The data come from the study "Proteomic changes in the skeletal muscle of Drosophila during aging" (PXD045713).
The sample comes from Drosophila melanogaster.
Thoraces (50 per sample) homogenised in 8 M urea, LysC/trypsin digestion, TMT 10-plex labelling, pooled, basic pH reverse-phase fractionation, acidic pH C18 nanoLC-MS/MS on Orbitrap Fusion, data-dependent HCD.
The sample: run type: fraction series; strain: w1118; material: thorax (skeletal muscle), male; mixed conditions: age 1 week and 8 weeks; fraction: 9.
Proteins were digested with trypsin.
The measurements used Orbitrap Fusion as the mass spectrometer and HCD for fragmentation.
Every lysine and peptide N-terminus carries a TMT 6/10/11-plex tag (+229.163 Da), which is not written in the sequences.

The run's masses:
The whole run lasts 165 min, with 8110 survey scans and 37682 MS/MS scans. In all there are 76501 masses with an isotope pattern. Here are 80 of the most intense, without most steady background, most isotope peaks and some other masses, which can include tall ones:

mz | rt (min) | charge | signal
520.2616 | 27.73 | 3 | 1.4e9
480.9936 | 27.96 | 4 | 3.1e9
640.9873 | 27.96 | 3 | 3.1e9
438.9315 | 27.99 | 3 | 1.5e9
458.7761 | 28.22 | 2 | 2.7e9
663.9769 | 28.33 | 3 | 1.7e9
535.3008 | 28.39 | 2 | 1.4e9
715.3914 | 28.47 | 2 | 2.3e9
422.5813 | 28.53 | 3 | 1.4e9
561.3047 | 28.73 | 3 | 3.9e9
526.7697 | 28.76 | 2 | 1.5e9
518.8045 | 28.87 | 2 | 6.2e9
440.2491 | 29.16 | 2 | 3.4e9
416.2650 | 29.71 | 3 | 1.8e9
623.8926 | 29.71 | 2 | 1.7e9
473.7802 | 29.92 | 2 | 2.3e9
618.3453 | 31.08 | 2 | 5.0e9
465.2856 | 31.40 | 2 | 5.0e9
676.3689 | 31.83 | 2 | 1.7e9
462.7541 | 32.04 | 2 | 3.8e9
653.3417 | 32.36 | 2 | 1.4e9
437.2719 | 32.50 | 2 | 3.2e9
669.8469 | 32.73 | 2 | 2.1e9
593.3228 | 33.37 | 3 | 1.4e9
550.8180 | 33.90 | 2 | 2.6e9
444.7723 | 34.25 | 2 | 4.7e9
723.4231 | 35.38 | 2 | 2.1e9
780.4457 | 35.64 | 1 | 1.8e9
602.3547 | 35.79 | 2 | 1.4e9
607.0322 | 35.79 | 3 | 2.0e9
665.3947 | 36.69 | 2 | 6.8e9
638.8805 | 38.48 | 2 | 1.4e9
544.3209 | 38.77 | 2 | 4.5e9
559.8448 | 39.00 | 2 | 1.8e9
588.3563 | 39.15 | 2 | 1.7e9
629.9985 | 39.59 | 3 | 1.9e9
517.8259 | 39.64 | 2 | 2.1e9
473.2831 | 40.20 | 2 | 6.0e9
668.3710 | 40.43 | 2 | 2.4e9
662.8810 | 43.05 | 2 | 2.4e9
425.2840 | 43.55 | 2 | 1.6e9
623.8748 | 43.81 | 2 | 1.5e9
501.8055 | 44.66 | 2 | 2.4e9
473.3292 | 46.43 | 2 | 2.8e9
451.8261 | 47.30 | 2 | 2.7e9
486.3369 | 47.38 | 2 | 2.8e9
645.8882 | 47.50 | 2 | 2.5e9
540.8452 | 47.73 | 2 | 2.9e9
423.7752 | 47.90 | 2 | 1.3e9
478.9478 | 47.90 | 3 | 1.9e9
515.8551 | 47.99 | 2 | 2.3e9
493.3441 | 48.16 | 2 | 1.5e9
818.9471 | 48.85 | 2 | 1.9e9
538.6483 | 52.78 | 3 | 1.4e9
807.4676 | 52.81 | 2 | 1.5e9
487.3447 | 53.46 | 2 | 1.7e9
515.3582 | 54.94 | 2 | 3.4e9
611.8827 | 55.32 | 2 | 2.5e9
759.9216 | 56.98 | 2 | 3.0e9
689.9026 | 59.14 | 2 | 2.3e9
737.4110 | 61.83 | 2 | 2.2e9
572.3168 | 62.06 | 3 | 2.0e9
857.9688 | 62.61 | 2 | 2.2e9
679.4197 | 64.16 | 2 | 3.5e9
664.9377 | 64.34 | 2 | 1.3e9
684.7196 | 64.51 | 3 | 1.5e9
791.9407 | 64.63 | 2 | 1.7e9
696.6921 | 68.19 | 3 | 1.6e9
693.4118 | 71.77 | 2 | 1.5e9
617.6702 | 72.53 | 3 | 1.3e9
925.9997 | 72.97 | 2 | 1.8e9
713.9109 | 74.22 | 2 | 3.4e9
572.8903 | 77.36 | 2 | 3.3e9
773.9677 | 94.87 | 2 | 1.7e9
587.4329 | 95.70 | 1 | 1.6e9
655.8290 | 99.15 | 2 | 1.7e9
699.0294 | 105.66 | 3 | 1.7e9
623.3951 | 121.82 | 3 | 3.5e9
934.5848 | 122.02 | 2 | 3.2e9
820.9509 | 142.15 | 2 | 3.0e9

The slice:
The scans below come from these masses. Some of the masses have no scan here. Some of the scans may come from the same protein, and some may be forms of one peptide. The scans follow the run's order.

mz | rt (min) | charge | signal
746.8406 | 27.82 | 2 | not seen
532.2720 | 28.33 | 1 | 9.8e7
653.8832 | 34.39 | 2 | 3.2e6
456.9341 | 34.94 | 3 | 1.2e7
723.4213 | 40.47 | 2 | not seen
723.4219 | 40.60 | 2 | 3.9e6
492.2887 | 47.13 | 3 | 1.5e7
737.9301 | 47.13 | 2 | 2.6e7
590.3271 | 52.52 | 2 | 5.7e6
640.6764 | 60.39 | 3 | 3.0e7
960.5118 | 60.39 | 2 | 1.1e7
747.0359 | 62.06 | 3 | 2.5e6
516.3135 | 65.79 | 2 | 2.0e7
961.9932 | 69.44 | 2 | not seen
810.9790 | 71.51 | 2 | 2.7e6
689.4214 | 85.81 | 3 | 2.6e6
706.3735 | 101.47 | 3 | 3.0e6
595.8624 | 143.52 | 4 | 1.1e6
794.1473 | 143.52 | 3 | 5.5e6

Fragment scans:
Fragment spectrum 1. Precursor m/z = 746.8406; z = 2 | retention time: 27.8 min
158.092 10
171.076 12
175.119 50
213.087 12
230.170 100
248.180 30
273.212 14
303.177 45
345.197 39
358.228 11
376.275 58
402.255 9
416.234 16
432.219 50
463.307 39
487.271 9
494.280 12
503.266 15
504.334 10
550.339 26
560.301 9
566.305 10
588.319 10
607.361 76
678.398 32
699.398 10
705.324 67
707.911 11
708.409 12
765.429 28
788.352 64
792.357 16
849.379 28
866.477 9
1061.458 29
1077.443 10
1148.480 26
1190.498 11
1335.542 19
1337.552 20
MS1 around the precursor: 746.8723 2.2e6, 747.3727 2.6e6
Peptide call: DASSDSGPDEQR
Estimated probability: 99%
Annotated peaks:
| m/z | ion |
|---|---|
| 158.092 | y_1-NH3 |
| 175.119 | y_1 |
| 213.087 | PD internal |
| 230.170 | cleaved tag |
| 303.177 | y_2 |
| 345.197 | b_1 |
| 416.234 | b_2 |
| 432.219 | y_3 |
| 503.266 | b_3 |
| 705.324 | b_5 |
| 788.352 | y_7 |
| 792.357 | b_6 |
| 849.379 | b_7 |
| 1061.458 | b_9 |
| 1077.443 | y_10 |
| 1148.480 | y_11 |
| 1190.498 | b_10 |

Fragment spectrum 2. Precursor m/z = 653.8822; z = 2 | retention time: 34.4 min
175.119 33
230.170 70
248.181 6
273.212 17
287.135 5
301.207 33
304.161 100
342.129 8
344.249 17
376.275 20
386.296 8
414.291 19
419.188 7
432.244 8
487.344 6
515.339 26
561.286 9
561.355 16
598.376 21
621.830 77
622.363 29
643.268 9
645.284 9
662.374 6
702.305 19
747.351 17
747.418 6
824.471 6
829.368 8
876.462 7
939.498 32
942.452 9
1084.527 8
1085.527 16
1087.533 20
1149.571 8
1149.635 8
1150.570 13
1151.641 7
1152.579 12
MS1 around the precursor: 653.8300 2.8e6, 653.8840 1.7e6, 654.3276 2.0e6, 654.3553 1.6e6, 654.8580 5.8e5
Peptide call: AEETGTLK
Estimated probability: 60%
Not ruled out: something unlisted (confidence 40%)
Annotated peaks:
| m/z | ion |
|---|---|
| 230.170 | cleaved tag |
| 273.212 | a_1 |
| 301.207 | b_1 |
| 376.275 | y_1 |
Likely co-fragmented peptide: ALTM(+15.99)PEDER/2 at m/z 653.83, with y_1 175.119, y_2 304.161, b_2 414.291, y_3 419.188, b_3 515.339, y_5 645.284, b_4 662.374

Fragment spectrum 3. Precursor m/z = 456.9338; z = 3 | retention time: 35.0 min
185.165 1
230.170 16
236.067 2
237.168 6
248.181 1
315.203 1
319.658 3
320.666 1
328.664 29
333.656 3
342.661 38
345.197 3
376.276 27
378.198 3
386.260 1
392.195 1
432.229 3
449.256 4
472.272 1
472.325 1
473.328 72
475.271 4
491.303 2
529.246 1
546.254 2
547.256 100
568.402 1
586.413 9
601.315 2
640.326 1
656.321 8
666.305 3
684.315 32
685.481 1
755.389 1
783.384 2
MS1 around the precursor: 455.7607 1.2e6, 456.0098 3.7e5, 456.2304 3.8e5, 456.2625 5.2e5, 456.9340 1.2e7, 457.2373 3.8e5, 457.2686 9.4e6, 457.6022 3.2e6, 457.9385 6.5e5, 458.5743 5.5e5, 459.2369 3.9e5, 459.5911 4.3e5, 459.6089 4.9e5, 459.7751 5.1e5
Peptide call: DSDHVLPK
Estimated probability: 99%
Annotated peaks:
| m/z | ion |
|---|---|
| 230.170 | cleaved tag |
| 237.168 | y_2²⁺ |
| 333.656 | b_4-H2O²⁺ |
| 342.661 | b_4²⁺ |
| 345.197 | b_1 |
| 376.276 | y_1 |
| 392.195 | b_5²⁺ |
| 432.229 | b_2 |
| 473.328 | y_2 |
| 529.246 | b_3-H2O |
| 547.256 | b_3 |
| 568.402 | y_3-H2O |
| 586.413 | y_3 |
| 656.321 | a_4 |
| 666.305 | b_4-H2O |
| 684.315 | b_4 |
| 685.481 | y_4 |
| 755.389 | a_5 |
| 783.384 | b_5 |

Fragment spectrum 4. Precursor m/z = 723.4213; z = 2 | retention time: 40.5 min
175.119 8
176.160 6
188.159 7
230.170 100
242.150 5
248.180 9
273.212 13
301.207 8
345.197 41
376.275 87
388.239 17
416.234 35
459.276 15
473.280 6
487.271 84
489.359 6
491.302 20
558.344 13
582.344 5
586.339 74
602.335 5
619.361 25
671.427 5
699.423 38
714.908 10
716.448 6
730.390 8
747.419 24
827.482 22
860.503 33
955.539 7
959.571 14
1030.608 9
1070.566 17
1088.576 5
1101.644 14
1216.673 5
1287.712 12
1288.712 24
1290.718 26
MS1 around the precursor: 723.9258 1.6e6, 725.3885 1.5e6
Peptide call: DAAVLQQDK
Estimated probability: 99%
Annotated peaks:
| m/z | ion |
|---|---|
| 230.170 | cleaved tag |
| 242.150 | LQ internal |
| 345.197 | b_1 |
| 376.275 | y_1 |
| 388.239 | a_2 |
| 416.234 | b_2 |
| 459.276 | a_3 |
| 487.271 | b_3 |
| 491.302 | y_2 |
| 558.344 | a_4 |
| 586.339 | b_4 |
| 602.335 | y_3-NH3 |
| 619.361 | y_3 |
| 671.427 | a_5 |
| 699.423 | b_5 |
| 714.908 | precursor-NH3²⁺ |
| 730.390 | y_4-NH3 |
| 747.419 | y_4 |
| 827.482 | b_6 |
| 860.503 | y_5 |
| 955.539 | b_7 |
| 959.571 | y_6 |
| 1030.608 | y_7 |
| 1070.566 | b_8 |
| 1101.644 | y_8 |

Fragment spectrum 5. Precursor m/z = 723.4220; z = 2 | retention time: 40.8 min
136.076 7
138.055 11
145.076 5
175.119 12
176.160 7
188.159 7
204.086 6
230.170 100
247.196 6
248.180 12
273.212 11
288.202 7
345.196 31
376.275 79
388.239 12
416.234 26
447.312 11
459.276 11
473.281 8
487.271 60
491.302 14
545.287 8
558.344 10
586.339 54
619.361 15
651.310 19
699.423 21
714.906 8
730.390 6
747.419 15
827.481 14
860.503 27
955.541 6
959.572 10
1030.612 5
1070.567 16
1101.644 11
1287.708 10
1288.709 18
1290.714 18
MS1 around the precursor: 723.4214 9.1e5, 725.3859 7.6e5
The same precursor as scan 4 and at about the same time. Shared peaks include that scan's y_1, y_2, y_3, y_4, y_5, y_6, y_7 and y_8.
Peptide call: DAAVLQQDK
Estimated probability: 99%
Annotated peaks:
| m/z | ion |
|---|---|
| 230.170 | cleaved tag |
| 345.196 | b_1 |
| 376.275 | y_1 |
| 388.239 | a_2 |
| 416.234 | b_2 |
| 459.276 | a_3 |
| 487.271 | b_3 |
| 491.302 | y_2 |
| 558.344 | a_4 |
| 586.339 | b_4 |
| 619.361 | y_3 |
| 699.423 | b_5 |
| 714.906 | precursor-NH3²⁺ |
| 730.390 | y_4-NH3 |
| 747.419 | y_4 |
| 827.481 | b_6 |
| 860.503 | y_5 |
| 955.541 | b_7 |
| 959.572 | y_6 |
| 1030.612 | y_7 |
| 1070.567 | b_8 |
| 1101.644 | y_8 |

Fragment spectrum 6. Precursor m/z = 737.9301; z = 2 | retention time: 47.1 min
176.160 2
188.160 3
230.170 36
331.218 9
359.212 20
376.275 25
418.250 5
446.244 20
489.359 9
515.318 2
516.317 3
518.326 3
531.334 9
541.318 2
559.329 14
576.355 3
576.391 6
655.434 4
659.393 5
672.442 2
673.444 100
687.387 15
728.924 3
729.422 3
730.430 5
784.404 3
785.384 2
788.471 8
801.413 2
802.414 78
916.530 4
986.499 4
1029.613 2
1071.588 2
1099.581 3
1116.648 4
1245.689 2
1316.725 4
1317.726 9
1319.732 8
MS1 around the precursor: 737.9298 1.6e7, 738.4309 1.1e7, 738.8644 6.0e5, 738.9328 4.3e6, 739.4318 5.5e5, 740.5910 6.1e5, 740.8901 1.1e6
Peptide call: ESLQDPSLK
Estimated probability: 99%
Annotated peaks:
| m/z | ion |
|---|---|
| 230.170 | cleaved tag |
| 331.218 | a_1 |
| 359.212 | b_1 |
| 376.275 | y_1 |
| 418.250 | a_2 |
| 446.244 | b_2 |
| 489.359 | y_2 |
| 531.334 | a_3 |
| 541.318 | b_3-H2O |
| 559.329 | b_3 |
| 576.391 | y_3 |
| 655.434 | y_4-H2O |
| 659.393 | a_4 |
| 673.444 | y_4 |
| 687.387 | b_4 |
| 728.924 | precursor-H2O²⁺ |
| 729.422 | precursor-NH3²⁺ |
| 784.404 | b_5-H2O |
| 785.384 | b_5-NH3 |
| 788.471 | y_5 |
| 802.414 | b_5 |
| 916.530 | y_6 |
| 986.499 | b_7 |
| 1029.613 | y_7 |
| 1071.588 | a_8 |
| 1099.581 | b_8 |
| 1116.648 | y_8 |

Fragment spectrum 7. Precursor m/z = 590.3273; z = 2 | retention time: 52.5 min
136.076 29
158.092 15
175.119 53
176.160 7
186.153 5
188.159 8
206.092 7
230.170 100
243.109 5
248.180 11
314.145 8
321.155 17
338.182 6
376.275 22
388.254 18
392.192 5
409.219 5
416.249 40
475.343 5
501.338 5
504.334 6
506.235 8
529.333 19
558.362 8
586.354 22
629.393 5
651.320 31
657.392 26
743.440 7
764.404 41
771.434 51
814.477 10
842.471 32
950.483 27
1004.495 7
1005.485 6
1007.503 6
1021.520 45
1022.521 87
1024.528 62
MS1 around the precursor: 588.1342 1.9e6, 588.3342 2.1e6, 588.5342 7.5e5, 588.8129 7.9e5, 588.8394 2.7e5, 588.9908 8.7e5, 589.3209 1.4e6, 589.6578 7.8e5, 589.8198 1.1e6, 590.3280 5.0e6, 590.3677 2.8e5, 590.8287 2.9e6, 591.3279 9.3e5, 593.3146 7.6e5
Peptide call: WIGANAYR
Estimated probability: 99%
Annotated peaks:
| m/z | ion |
|---|---|
| 136.076 | immonium Y |
| 158.092 | y_1-NH3 |
| 175.119 | y_1 |
| 230.170 | cleaved tag |
| 243.109 | GAN internal |
| 314.145 | GANA internal |
| 321.155 | y_2-NH3 |
| 338.182 | y_2 |
| 388.254 | a_1 |
| 392.192 | y_3-NH3 |
| 409.219 | y_3 |
| 416.249 | b_1 |
| 501.338 | a_2 |
| 506.235 | y_4-NH3 |
| 529.333 | b_2 |
| 558.362 | a_3 |
| 586.354 | b_3 |
| 629.393 | a_4 |
| 651.320 | y_6 |
| 657.392 | b_4 |
| 743.440 | a_5 |
| 764.404 | y_7 |
| 771.434 | b_5 |
| 814.477 | a_6 |
| 842.471 | b_6 |

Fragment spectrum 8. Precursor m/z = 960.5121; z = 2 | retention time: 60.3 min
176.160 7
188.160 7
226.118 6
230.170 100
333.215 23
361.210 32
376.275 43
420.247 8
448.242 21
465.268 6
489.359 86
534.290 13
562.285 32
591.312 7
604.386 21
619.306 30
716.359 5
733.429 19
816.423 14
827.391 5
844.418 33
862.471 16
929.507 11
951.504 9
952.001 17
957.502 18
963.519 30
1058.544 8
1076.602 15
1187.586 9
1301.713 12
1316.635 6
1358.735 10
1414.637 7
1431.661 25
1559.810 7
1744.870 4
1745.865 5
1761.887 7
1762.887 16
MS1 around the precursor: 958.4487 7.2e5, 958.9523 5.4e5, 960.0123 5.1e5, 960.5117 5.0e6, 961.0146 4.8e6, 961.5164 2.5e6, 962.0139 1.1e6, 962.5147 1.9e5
Peptide call: MSNGPQLTEEDLK
Estimated probability: 99%
Annotated peaks:
| m/z | ion |
|---|---|
| 226.118 | PQ internal |
| 230.170 | cleaved tag |
| 333.215 | a_1 |
| 361.210 | b_1 |
| 376.275 | y_1 |
| 420.247 | a_2 |
| 448.242 | b_2 |
| 489.359 | y_2 |
| 534.290 | a_3 |
| 562.285 | b_3 |
| 591.312 | a_4 |
| 604.386 | y_3 |
| 619.306 | b_4 |
| 716.359 | b_5 |
| 733.429 | y_4 |
| 816.423 | a_6 |
| 827.391 | b_6-NH3 |
| 844.418 | b_6 |
| 862.471 | y_5 |
| 929.507 | a_7 |
| 951.504 | precursor-H2O²⁺ |
| 952.001 | precursor-NH3²⁺ |
| 957.502 | b_7 |
| 963.519 | y_6 |
| 1058.544 | b_8 |
| 1076.602 | y_7 |
| 1187.586 | b_9 |
| 1301.713 | y_9 |
| 1316.635 | b_10 |
| 1358.735 | y_10 |
| 1414.637 | b_11-NH3 |
| 1431.661 | b_11 |
| 1559.810 | y_12 |

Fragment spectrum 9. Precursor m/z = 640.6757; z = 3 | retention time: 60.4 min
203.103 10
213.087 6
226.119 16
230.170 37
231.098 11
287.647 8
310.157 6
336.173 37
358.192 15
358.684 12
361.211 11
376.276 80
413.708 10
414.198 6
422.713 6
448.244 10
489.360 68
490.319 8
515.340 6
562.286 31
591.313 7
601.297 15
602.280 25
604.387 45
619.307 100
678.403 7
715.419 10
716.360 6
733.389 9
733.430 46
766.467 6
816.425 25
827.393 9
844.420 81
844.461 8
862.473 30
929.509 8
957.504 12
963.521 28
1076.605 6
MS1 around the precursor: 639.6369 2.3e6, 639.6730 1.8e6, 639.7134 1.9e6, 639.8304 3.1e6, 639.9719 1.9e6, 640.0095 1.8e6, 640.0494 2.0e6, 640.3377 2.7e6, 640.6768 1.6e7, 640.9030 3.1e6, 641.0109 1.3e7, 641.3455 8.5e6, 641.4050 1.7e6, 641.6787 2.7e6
Same neutral mass as scan 8, in a different charge state and at about the same time. Recurring here: scan 8's b_7, y_1, y_2, y_3, y_4, y_5, y_6 and y_7.
Peptide call: MSNGPQLTEEDLK
Estimated probability: 99%
Annotated peaks:
| m/z | ion |
|---|---|
| 203.103 | TE-CO internal |
| 213.087 | TE-H2O internal |
| 226.119 | PQ internal |
| 230.170 | cleaved tag |
| 231.098 | TE internal |
| 361.211 | b_1 |
| 376.276 | y_1 |
| 448.244 | b_2 |
| 489.360 | y_2 |
| 562.286 | b_3 |
| 591.313 | a_4 |
| 601.297 | b_4-H2O |
| 602.280 | b_4-NH3 |
| 604.387 | y_3 |
| 619.307 | b_4 |
| 715.419 | y_4-H2O |
| 716.360 | b_5 |
| 733.430 | y_4 |
| 816.425 | a_6 |
| 827.393 | b_6-NH3 |
| 844.420 | b_6 |
| 844.461 | y_5-H2O |
| 862.473 | y_5 |
| 929.509 | a_7 |
| 957.504 | b_7 |
| 963.521 | y_6 |
| 1076.605 | y_7 |
Likely co-fragmented peptide: TALYIGGK/2 at m/z 640.90, with y_3 490.319, b_3 515.340, b_4 678.403, y_5 766.467

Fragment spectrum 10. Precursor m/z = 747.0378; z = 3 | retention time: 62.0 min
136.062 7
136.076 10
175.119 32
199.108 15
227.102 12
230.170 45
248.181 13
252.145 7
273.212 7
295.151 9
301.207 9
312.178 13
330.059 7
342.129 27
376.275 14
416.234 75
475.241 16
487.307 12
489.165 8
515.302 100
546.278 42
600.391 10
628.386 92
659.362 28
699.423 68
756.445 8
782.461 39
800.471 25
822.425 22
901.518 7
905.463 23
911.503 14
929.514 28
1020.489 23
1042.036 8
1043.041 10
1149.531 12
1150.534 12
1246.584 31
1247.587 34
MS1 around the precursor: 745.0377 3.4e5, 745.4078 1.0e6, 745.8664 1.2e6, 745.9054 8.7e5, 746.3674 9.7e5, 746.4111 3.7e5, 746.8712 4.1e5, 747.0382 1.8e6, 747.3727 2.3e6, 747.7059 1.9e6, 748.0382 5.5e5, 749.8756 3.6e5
Peptide call: ADVLATEPEDM(+15.99)YIAYHR
Estimated probability: 99%
Annotated peaks:
| m/z | ion |
|---|---|
| 136.076 | immonium Y |
| 175.119 | y_1 |
| 199.108 | EP-CO internal |
| 227.102 | EP internal |
| 230.170 | cleaved tag |
| 273.212 | a_1 |
| 295.151 | y_2-NH3 |
| 301.207 | b_1 |
| 312.178 | y_2 |
| 342.129 | PED internal |
| 416.234 | b_2 |
| 475.241 | y_3 |
| 487.307 | a_3 |
| 489.165 | PEDM(+15.99) internal |
| 515.302 | b_3 |
| 546.278 | y_4 |
| 600.391 | a_4 |
| 628.386 | b_4 |
| 659.362 | y_5 |
| 699.423 | b_5 |
| 782.461 | b_6-H2O |
| 800.471 | b_6 |
| 822.425 | y_6 |
| 901.518 | a_7 |
| 905.463 | y_7-CH4SO |
| 911.503 | b_7-H2O |
| 929.514 | b_7 |
| 1020.489 | y_8-CH4SO |
| 1149.531 | y_9-CH4SO |
| 1150.534 | y_9-CH4SO+i |
| 1246.584 | y_10-CH4SO |
| 1247.587 | y_10-CH4SO+i |

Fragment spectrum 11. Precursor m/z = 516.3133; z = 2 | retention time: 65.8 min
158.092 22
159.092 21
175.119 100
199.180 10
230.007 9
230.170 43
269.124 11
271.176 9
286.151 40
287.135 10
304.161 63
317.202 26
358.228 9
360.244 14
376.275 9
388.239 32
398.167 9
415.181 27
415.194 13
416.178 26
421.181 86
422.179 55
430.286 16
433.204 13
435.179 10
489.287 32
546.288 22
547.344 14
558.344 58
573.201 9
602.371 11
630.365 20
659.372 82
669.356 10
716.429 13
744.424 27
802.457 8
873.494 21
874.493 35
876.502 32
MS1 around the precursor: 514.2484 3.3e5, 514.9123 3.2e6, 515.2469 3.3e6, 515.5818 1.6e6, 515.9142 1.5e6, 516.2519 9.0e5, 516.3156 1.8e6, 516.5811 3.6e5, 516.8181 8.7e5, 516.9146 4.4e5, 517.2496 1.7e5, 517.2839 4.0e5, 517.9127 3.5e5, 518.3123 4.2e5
Peptide call: SLAGWLR
Estimated probability: 95%
Annotated peaks:
| m/z | ion |
|---|---|
| 158.092 | y_1-NH3 |
| 159.092 | immonium W |
| 175.119 | y_1 |
| 230.170 | cleaved tag |
| 271.176 | y_2-NH3 |
| 317.202 | b_1 |
| 430.286 | b_2 |
| 558.344 | b_4 |
| 716.429 | a_5 |
| 744.424 | b_5 |

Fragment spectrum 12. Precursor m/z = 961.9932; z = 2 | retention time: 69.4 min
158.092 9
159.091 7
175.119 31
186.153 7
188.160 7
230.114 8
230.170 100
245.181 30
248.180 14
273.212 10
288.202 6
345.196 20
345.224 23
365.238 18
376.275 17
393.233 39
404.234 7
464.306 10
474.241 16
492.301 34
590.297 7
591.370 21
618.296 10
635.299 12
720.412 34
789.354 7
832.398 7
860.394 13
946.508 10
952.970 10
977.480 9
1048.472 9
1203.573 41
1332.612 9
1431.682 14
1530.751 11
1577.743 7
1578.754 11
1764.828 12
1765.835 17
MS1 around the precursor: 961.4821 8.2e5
Peptide call: YVVEPEVQFEANGGR
Estimated probability: 99%
Annotated peaks:
| m/z | ion |
|---|---|
| 158.092 | y_1-NH3 |
| 175.119 | y_1 |
| 230.170 | cleaved tag |
| 365.238 | a_1 |
| 393.233 | b_1 |
| 464.306 | a_2 |
| 474.241 | y_5 |
| 492.301 | b_2 |
| 591.370 | b_3 |
| 720.412 | b_4 |
| 860.394 | y_8-H2O |
| 946.508 | b_6 |
| 977.480 | y_9 |
| 1203.573 | y_11 |
| 1332.612 | y_12 |
| 1431.682 | y_13 |
| 1530.751 | y_14 |
Likely co-fragmented peptide: DSGENGATSWTLEGLR/2 at m/z 961.48, with y_2 288.202, y_3 345.224, b_4 618.296, b_6 789.354, b_9 1048.472, y_15 1577.743

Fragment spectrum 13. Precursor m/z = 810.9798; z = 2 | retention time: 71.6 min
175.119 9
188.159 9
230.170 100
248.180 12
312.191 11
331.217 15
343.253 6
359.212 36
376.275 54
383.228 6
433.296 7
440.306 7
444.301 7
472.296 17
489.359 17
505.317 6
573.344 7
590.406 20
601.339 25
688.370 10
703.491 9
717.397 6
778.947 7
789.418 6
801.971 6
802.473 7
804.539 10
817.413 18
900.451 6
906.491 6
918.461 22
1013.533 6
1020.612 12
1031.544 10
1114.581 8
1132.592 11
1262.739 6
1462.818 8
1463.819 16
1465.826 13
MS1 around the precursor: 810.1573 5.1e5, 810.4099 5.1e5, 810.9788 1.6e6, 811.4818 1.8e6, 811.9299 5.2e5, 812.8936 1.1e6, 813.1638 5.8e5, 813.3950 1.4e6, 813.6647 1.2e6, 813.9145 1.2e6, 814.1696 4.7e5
Peptide call: ELESETLTLK
Estimated probability: 99%
Annotated peaks:
| m/z | ion |
|---|---|
| 230.170 | cleaved tag |
| 331.217 | a_1 |
| 359.212 | b_1 |
| 376.275 | y_1 |
| 444.301 | a_2 |
| 472.296 | b_2 |
| 489.359 | y_2 |
| 573.344 | a_3 |
| 590.406 | y_3 |
| 601.339 | b_3 |
| 688.370 | b_4 |
| 703.491 | y_4 |
| 789.418 | a_5 |
| 801.971 | precursor-H2O²⁺ |
| 802.473 | precursor-H2O²⁺+i |
| 804.539 | y_5 |
| 817.413 | b_5 |
| 900.451 | b_6-H2O |
| 918.461 | b_6 |
| 1013.533 | b_7-H2O |
| 1020.612 | y_7 |
| 1031.544 | b_7 |
| 1114.581 | b_8-H2O |
| 1132.592 | b_8 |
| 1262.739 | y_9 |

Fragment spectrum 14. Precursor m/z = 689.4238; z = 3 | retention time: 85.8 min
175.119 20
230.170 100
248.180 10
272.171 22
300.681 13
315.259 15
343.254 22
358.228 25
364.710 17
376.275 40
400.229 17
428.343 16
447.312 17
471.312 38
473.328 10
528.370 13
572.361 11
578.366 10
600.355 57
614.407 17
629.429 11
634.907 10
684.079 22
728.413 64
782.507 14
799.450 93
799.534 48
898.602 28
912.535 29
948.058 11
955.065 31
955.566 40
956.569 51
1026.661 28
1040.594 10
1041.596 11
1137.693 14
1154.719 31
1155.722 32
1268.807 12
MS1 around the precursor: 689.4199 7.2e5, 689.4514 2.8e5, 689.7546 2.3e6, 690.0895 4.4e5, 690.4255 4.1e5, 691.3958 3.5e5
Peptide call: GALEQAIQQVGIKPR
Estimated probability: 99%
Annotated peaks:
| m/z | ion |
|---|---|
| 175.119 | y_1 |
| 230.170 | cleaved tag |
| 272.171 | y_2 |
| 358.228 | b_2 |
| 471.312 | b_3 |
| 528.370 | GIK internal |
| 572.361 | a_4 |
| 600.355 | b_4 |
| 629.429 | y_3 |
| 728.413 | b_5 |
| 782.507 | y_5-NH3 |
| 799.450 | b_6 |
| 799.534 | y_5 |
| 898.602 | y_6 |
| 912.535 | b_7 |
| 1026.661 | y_7 |
| 1040.594 | b_8 |
| 1041.596 | b_8+i |
| 1137.693 | y_8-NH3 |
| 1154.719 | y_8 |
| 1155.722 | y_8+i |

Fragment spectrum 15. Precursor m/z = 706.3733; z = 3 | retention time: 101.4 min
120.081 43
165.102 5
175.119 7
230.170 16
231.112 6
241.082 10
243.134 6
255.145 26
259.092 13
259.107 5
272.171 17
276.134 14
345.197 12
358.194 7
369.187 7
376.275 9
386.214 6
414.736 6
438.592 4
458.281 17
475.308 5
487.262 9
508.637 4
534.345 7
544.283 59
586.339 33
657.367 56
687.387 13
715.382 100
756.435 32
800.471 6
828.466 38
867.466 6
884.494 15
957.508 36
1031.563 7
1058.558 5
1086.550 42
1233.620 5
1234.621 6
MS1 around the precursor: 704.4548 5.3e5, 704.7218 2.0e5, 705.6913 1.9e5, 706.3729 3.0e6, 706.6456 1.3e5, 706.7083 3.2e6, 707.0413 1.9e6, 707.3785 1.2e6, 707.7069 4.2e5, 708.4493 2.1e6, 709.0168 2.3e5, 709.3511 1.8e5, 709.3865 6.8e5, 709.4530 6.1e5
Peptide call: DLQEIEEFQVLGTNPR
Estimated probability: 99%
Annotated peaks:
| m/z | ion |
|---|---|
| 120.081 | immonium F |
| 175.119 | y_1 |
| 230.170 | cleaved tag |
| 241.082 | EE-H2O internal |
| 243.134 | EI internal |
| 255.145 | y_2-NH3 |
| 259.092 | EE internal |
| 272.171 | y_2 |
| 276.134 | FQ internal |
| 345.197 | b_1 |
| 369.187 | y_3-NH3 |
| 386.214 | y_3 |
| 458.281 | b_2 |
| 487.262 | y_4 |
| 544.283 | y_5 |
| 586.339 | b_3 |
| 657.367 | y_6 |
| 687.387 | a_4 |
| 715.382 | b_4 |
| 756.435 | y_7 |
| 800.471 | a_5 |
| 828.466 | b_5 |
| 867.466 | y_8-NH3 |
| 884.494 | y_8 |
| 957.508 | b_6 |
| 1031.563 | y_9 |
| 1058.558 | a_7 |
| 1086.550 | b_7 |
| 1233.620 | b_8 |
| 1234.621 | b_8+i |

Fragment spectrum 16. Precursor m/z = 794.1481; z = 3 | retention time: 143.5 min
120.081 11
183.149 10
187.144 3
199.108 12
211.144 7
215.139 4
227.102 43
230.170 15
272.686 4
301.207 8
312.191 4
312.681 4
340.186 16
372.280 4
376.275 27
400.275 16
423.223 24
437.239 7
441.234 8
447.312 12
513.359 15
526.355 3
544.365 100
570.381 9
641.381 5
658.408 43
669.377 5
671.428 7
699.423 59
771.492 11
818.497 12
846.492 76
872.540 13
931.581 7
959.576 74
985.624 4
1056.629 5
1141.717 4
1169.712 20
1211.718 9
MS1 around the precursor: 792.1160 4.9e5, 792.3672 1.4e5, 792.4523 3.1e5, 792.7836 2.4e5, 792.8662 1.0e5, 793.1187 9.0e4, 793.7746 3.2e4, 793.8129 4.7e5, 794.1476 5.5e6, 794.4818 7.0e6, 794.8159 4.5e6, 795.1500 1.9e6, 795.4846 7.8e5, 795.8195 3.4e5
Peptide call: AVIGEFLPLPEITLNPAK
Estimated probability: 99%
Annotated peaks:
| m/z | ion |
|---|---|
| 120.081 | immonium F |
| 183.149 | LP-CO internal |
| 187.144 | IT-CO internal |
| 199.108 | PE-CO internal |
| 211.144 | LP internal |
| 215.139 | IT internal |
| 227.102 | PE internal |
| 230.170 | cleaved tag |
| 272.686 | y_3²⁺ |
| 301.207 | b_1 |
| 340.186 | LPE internal |
| 372.280 | a_2 |
| 376.275 | y_1 |
| 400.275 | b_2 |
| 437.239 | PLPE internal |
| 441.234 | PEIT internal |
| 447.312 | y_2 |
| 513.359 | b_3 |
| 526.355 | y_3-H2O |
| 544.365 | y_3 |
| 570.381 | b_4 |
| 641.381 | y_4-NH3 |
| 658.408 | y_4 |
| 671.428 | a_5 |
| 699.423 | b_5 |
| 771.492 | y_5 |
| 818.497 | a_6 |
| 846.492 | b_6 |
| 872.540 | y_6 |
| 931.581 | a_7 |
| 959.576 | b_7 |
| 985.624 | y_7 |
| 1056.629 | b_8 |
| 1141.717 | a_9 |
| 1169.712 | b_9 |
| 1211.718 | y_9 |

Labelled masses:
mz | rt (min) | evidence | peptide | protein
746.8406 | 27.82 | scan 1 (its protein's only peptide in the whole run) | DASSDSGPDEQR | LD37516p (Q9VC06) (rests on one peptide)
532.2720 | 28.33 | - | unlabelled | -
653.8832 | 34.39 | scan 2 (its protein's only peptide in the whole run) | AEETGTLK (uncertain) | Cpr49Ae, if the peptide is right (rests on one peptide)
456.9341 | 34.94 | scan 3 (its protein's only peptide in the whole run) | DSDHVLPK | LD45607p (Q7KTG0) (rests on one peptide)
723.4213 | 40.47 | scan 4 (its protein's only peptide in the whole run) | DAAVLQQDK | LD05845p (Q4QQA4) (rests on one peptide)
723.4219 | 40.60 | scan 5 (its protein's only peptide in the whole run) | DAAVLQQDK | LD05845p (Q4QQA4) (rests on one peptide)
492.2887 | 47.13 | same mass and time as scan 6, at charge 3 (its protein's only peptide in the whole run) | ESLQDPSLK | DCTN1-p150 (rests on one peptide)
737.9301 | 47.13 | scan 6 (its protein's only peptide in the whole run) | ESLQDPSLK | DCTN1-p150 (rests on one peptide)
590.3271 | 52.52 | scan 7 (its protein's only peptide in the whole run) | WIGANAYR | Beta-glucuronidase (Q6NL66) (rests on one peptide)
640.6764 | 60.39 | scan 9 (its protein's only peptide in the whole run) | MSNGPQLTEEDLK | Sat (rests on one peptide)
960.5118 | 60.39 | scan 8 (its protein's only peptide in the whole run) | MSNGPQLTEEDLK | Sat (rests on one peptide)
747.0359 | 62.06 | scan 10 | ADVLATEPEDM(+15.99)YIAYHR | LP08340p (A9UNH0)
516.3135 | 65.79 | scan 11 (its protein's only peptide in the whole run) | SLAGWLR | HDC06109 (Q6IGK2) (rests on one peptide)
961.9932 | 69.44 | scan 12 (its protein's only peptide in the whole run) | YVVEPEVQFEANGGR | Uggt (rests on one peptide)
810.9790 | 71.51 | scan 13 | ELESETLTLK | mTerf5
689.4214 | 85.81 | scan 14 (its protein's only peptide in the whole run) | GALEQAIQQVGIKPR | c12.2 (rests on one peptide)
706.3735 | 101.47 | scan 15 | DLQEIEEFQVLGTNPR | mTerf5
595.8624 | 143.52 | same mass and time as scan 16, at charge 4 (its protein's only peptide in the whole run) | AVIGEFLPLPEITLNPAK | Gal (rests on one peptide)
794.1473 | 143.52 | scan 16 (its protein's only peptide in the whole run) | AVIGEFLPLPEITLNPAK | Gal (rests on one peptide)

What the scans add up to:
- Scans 13 and 15: 2 peptides of Transcription termination factor 5, mitochondrial (mTerf5, Q9VEB4). These scans cover residues 184-193 and 335-350 of its 560 residues.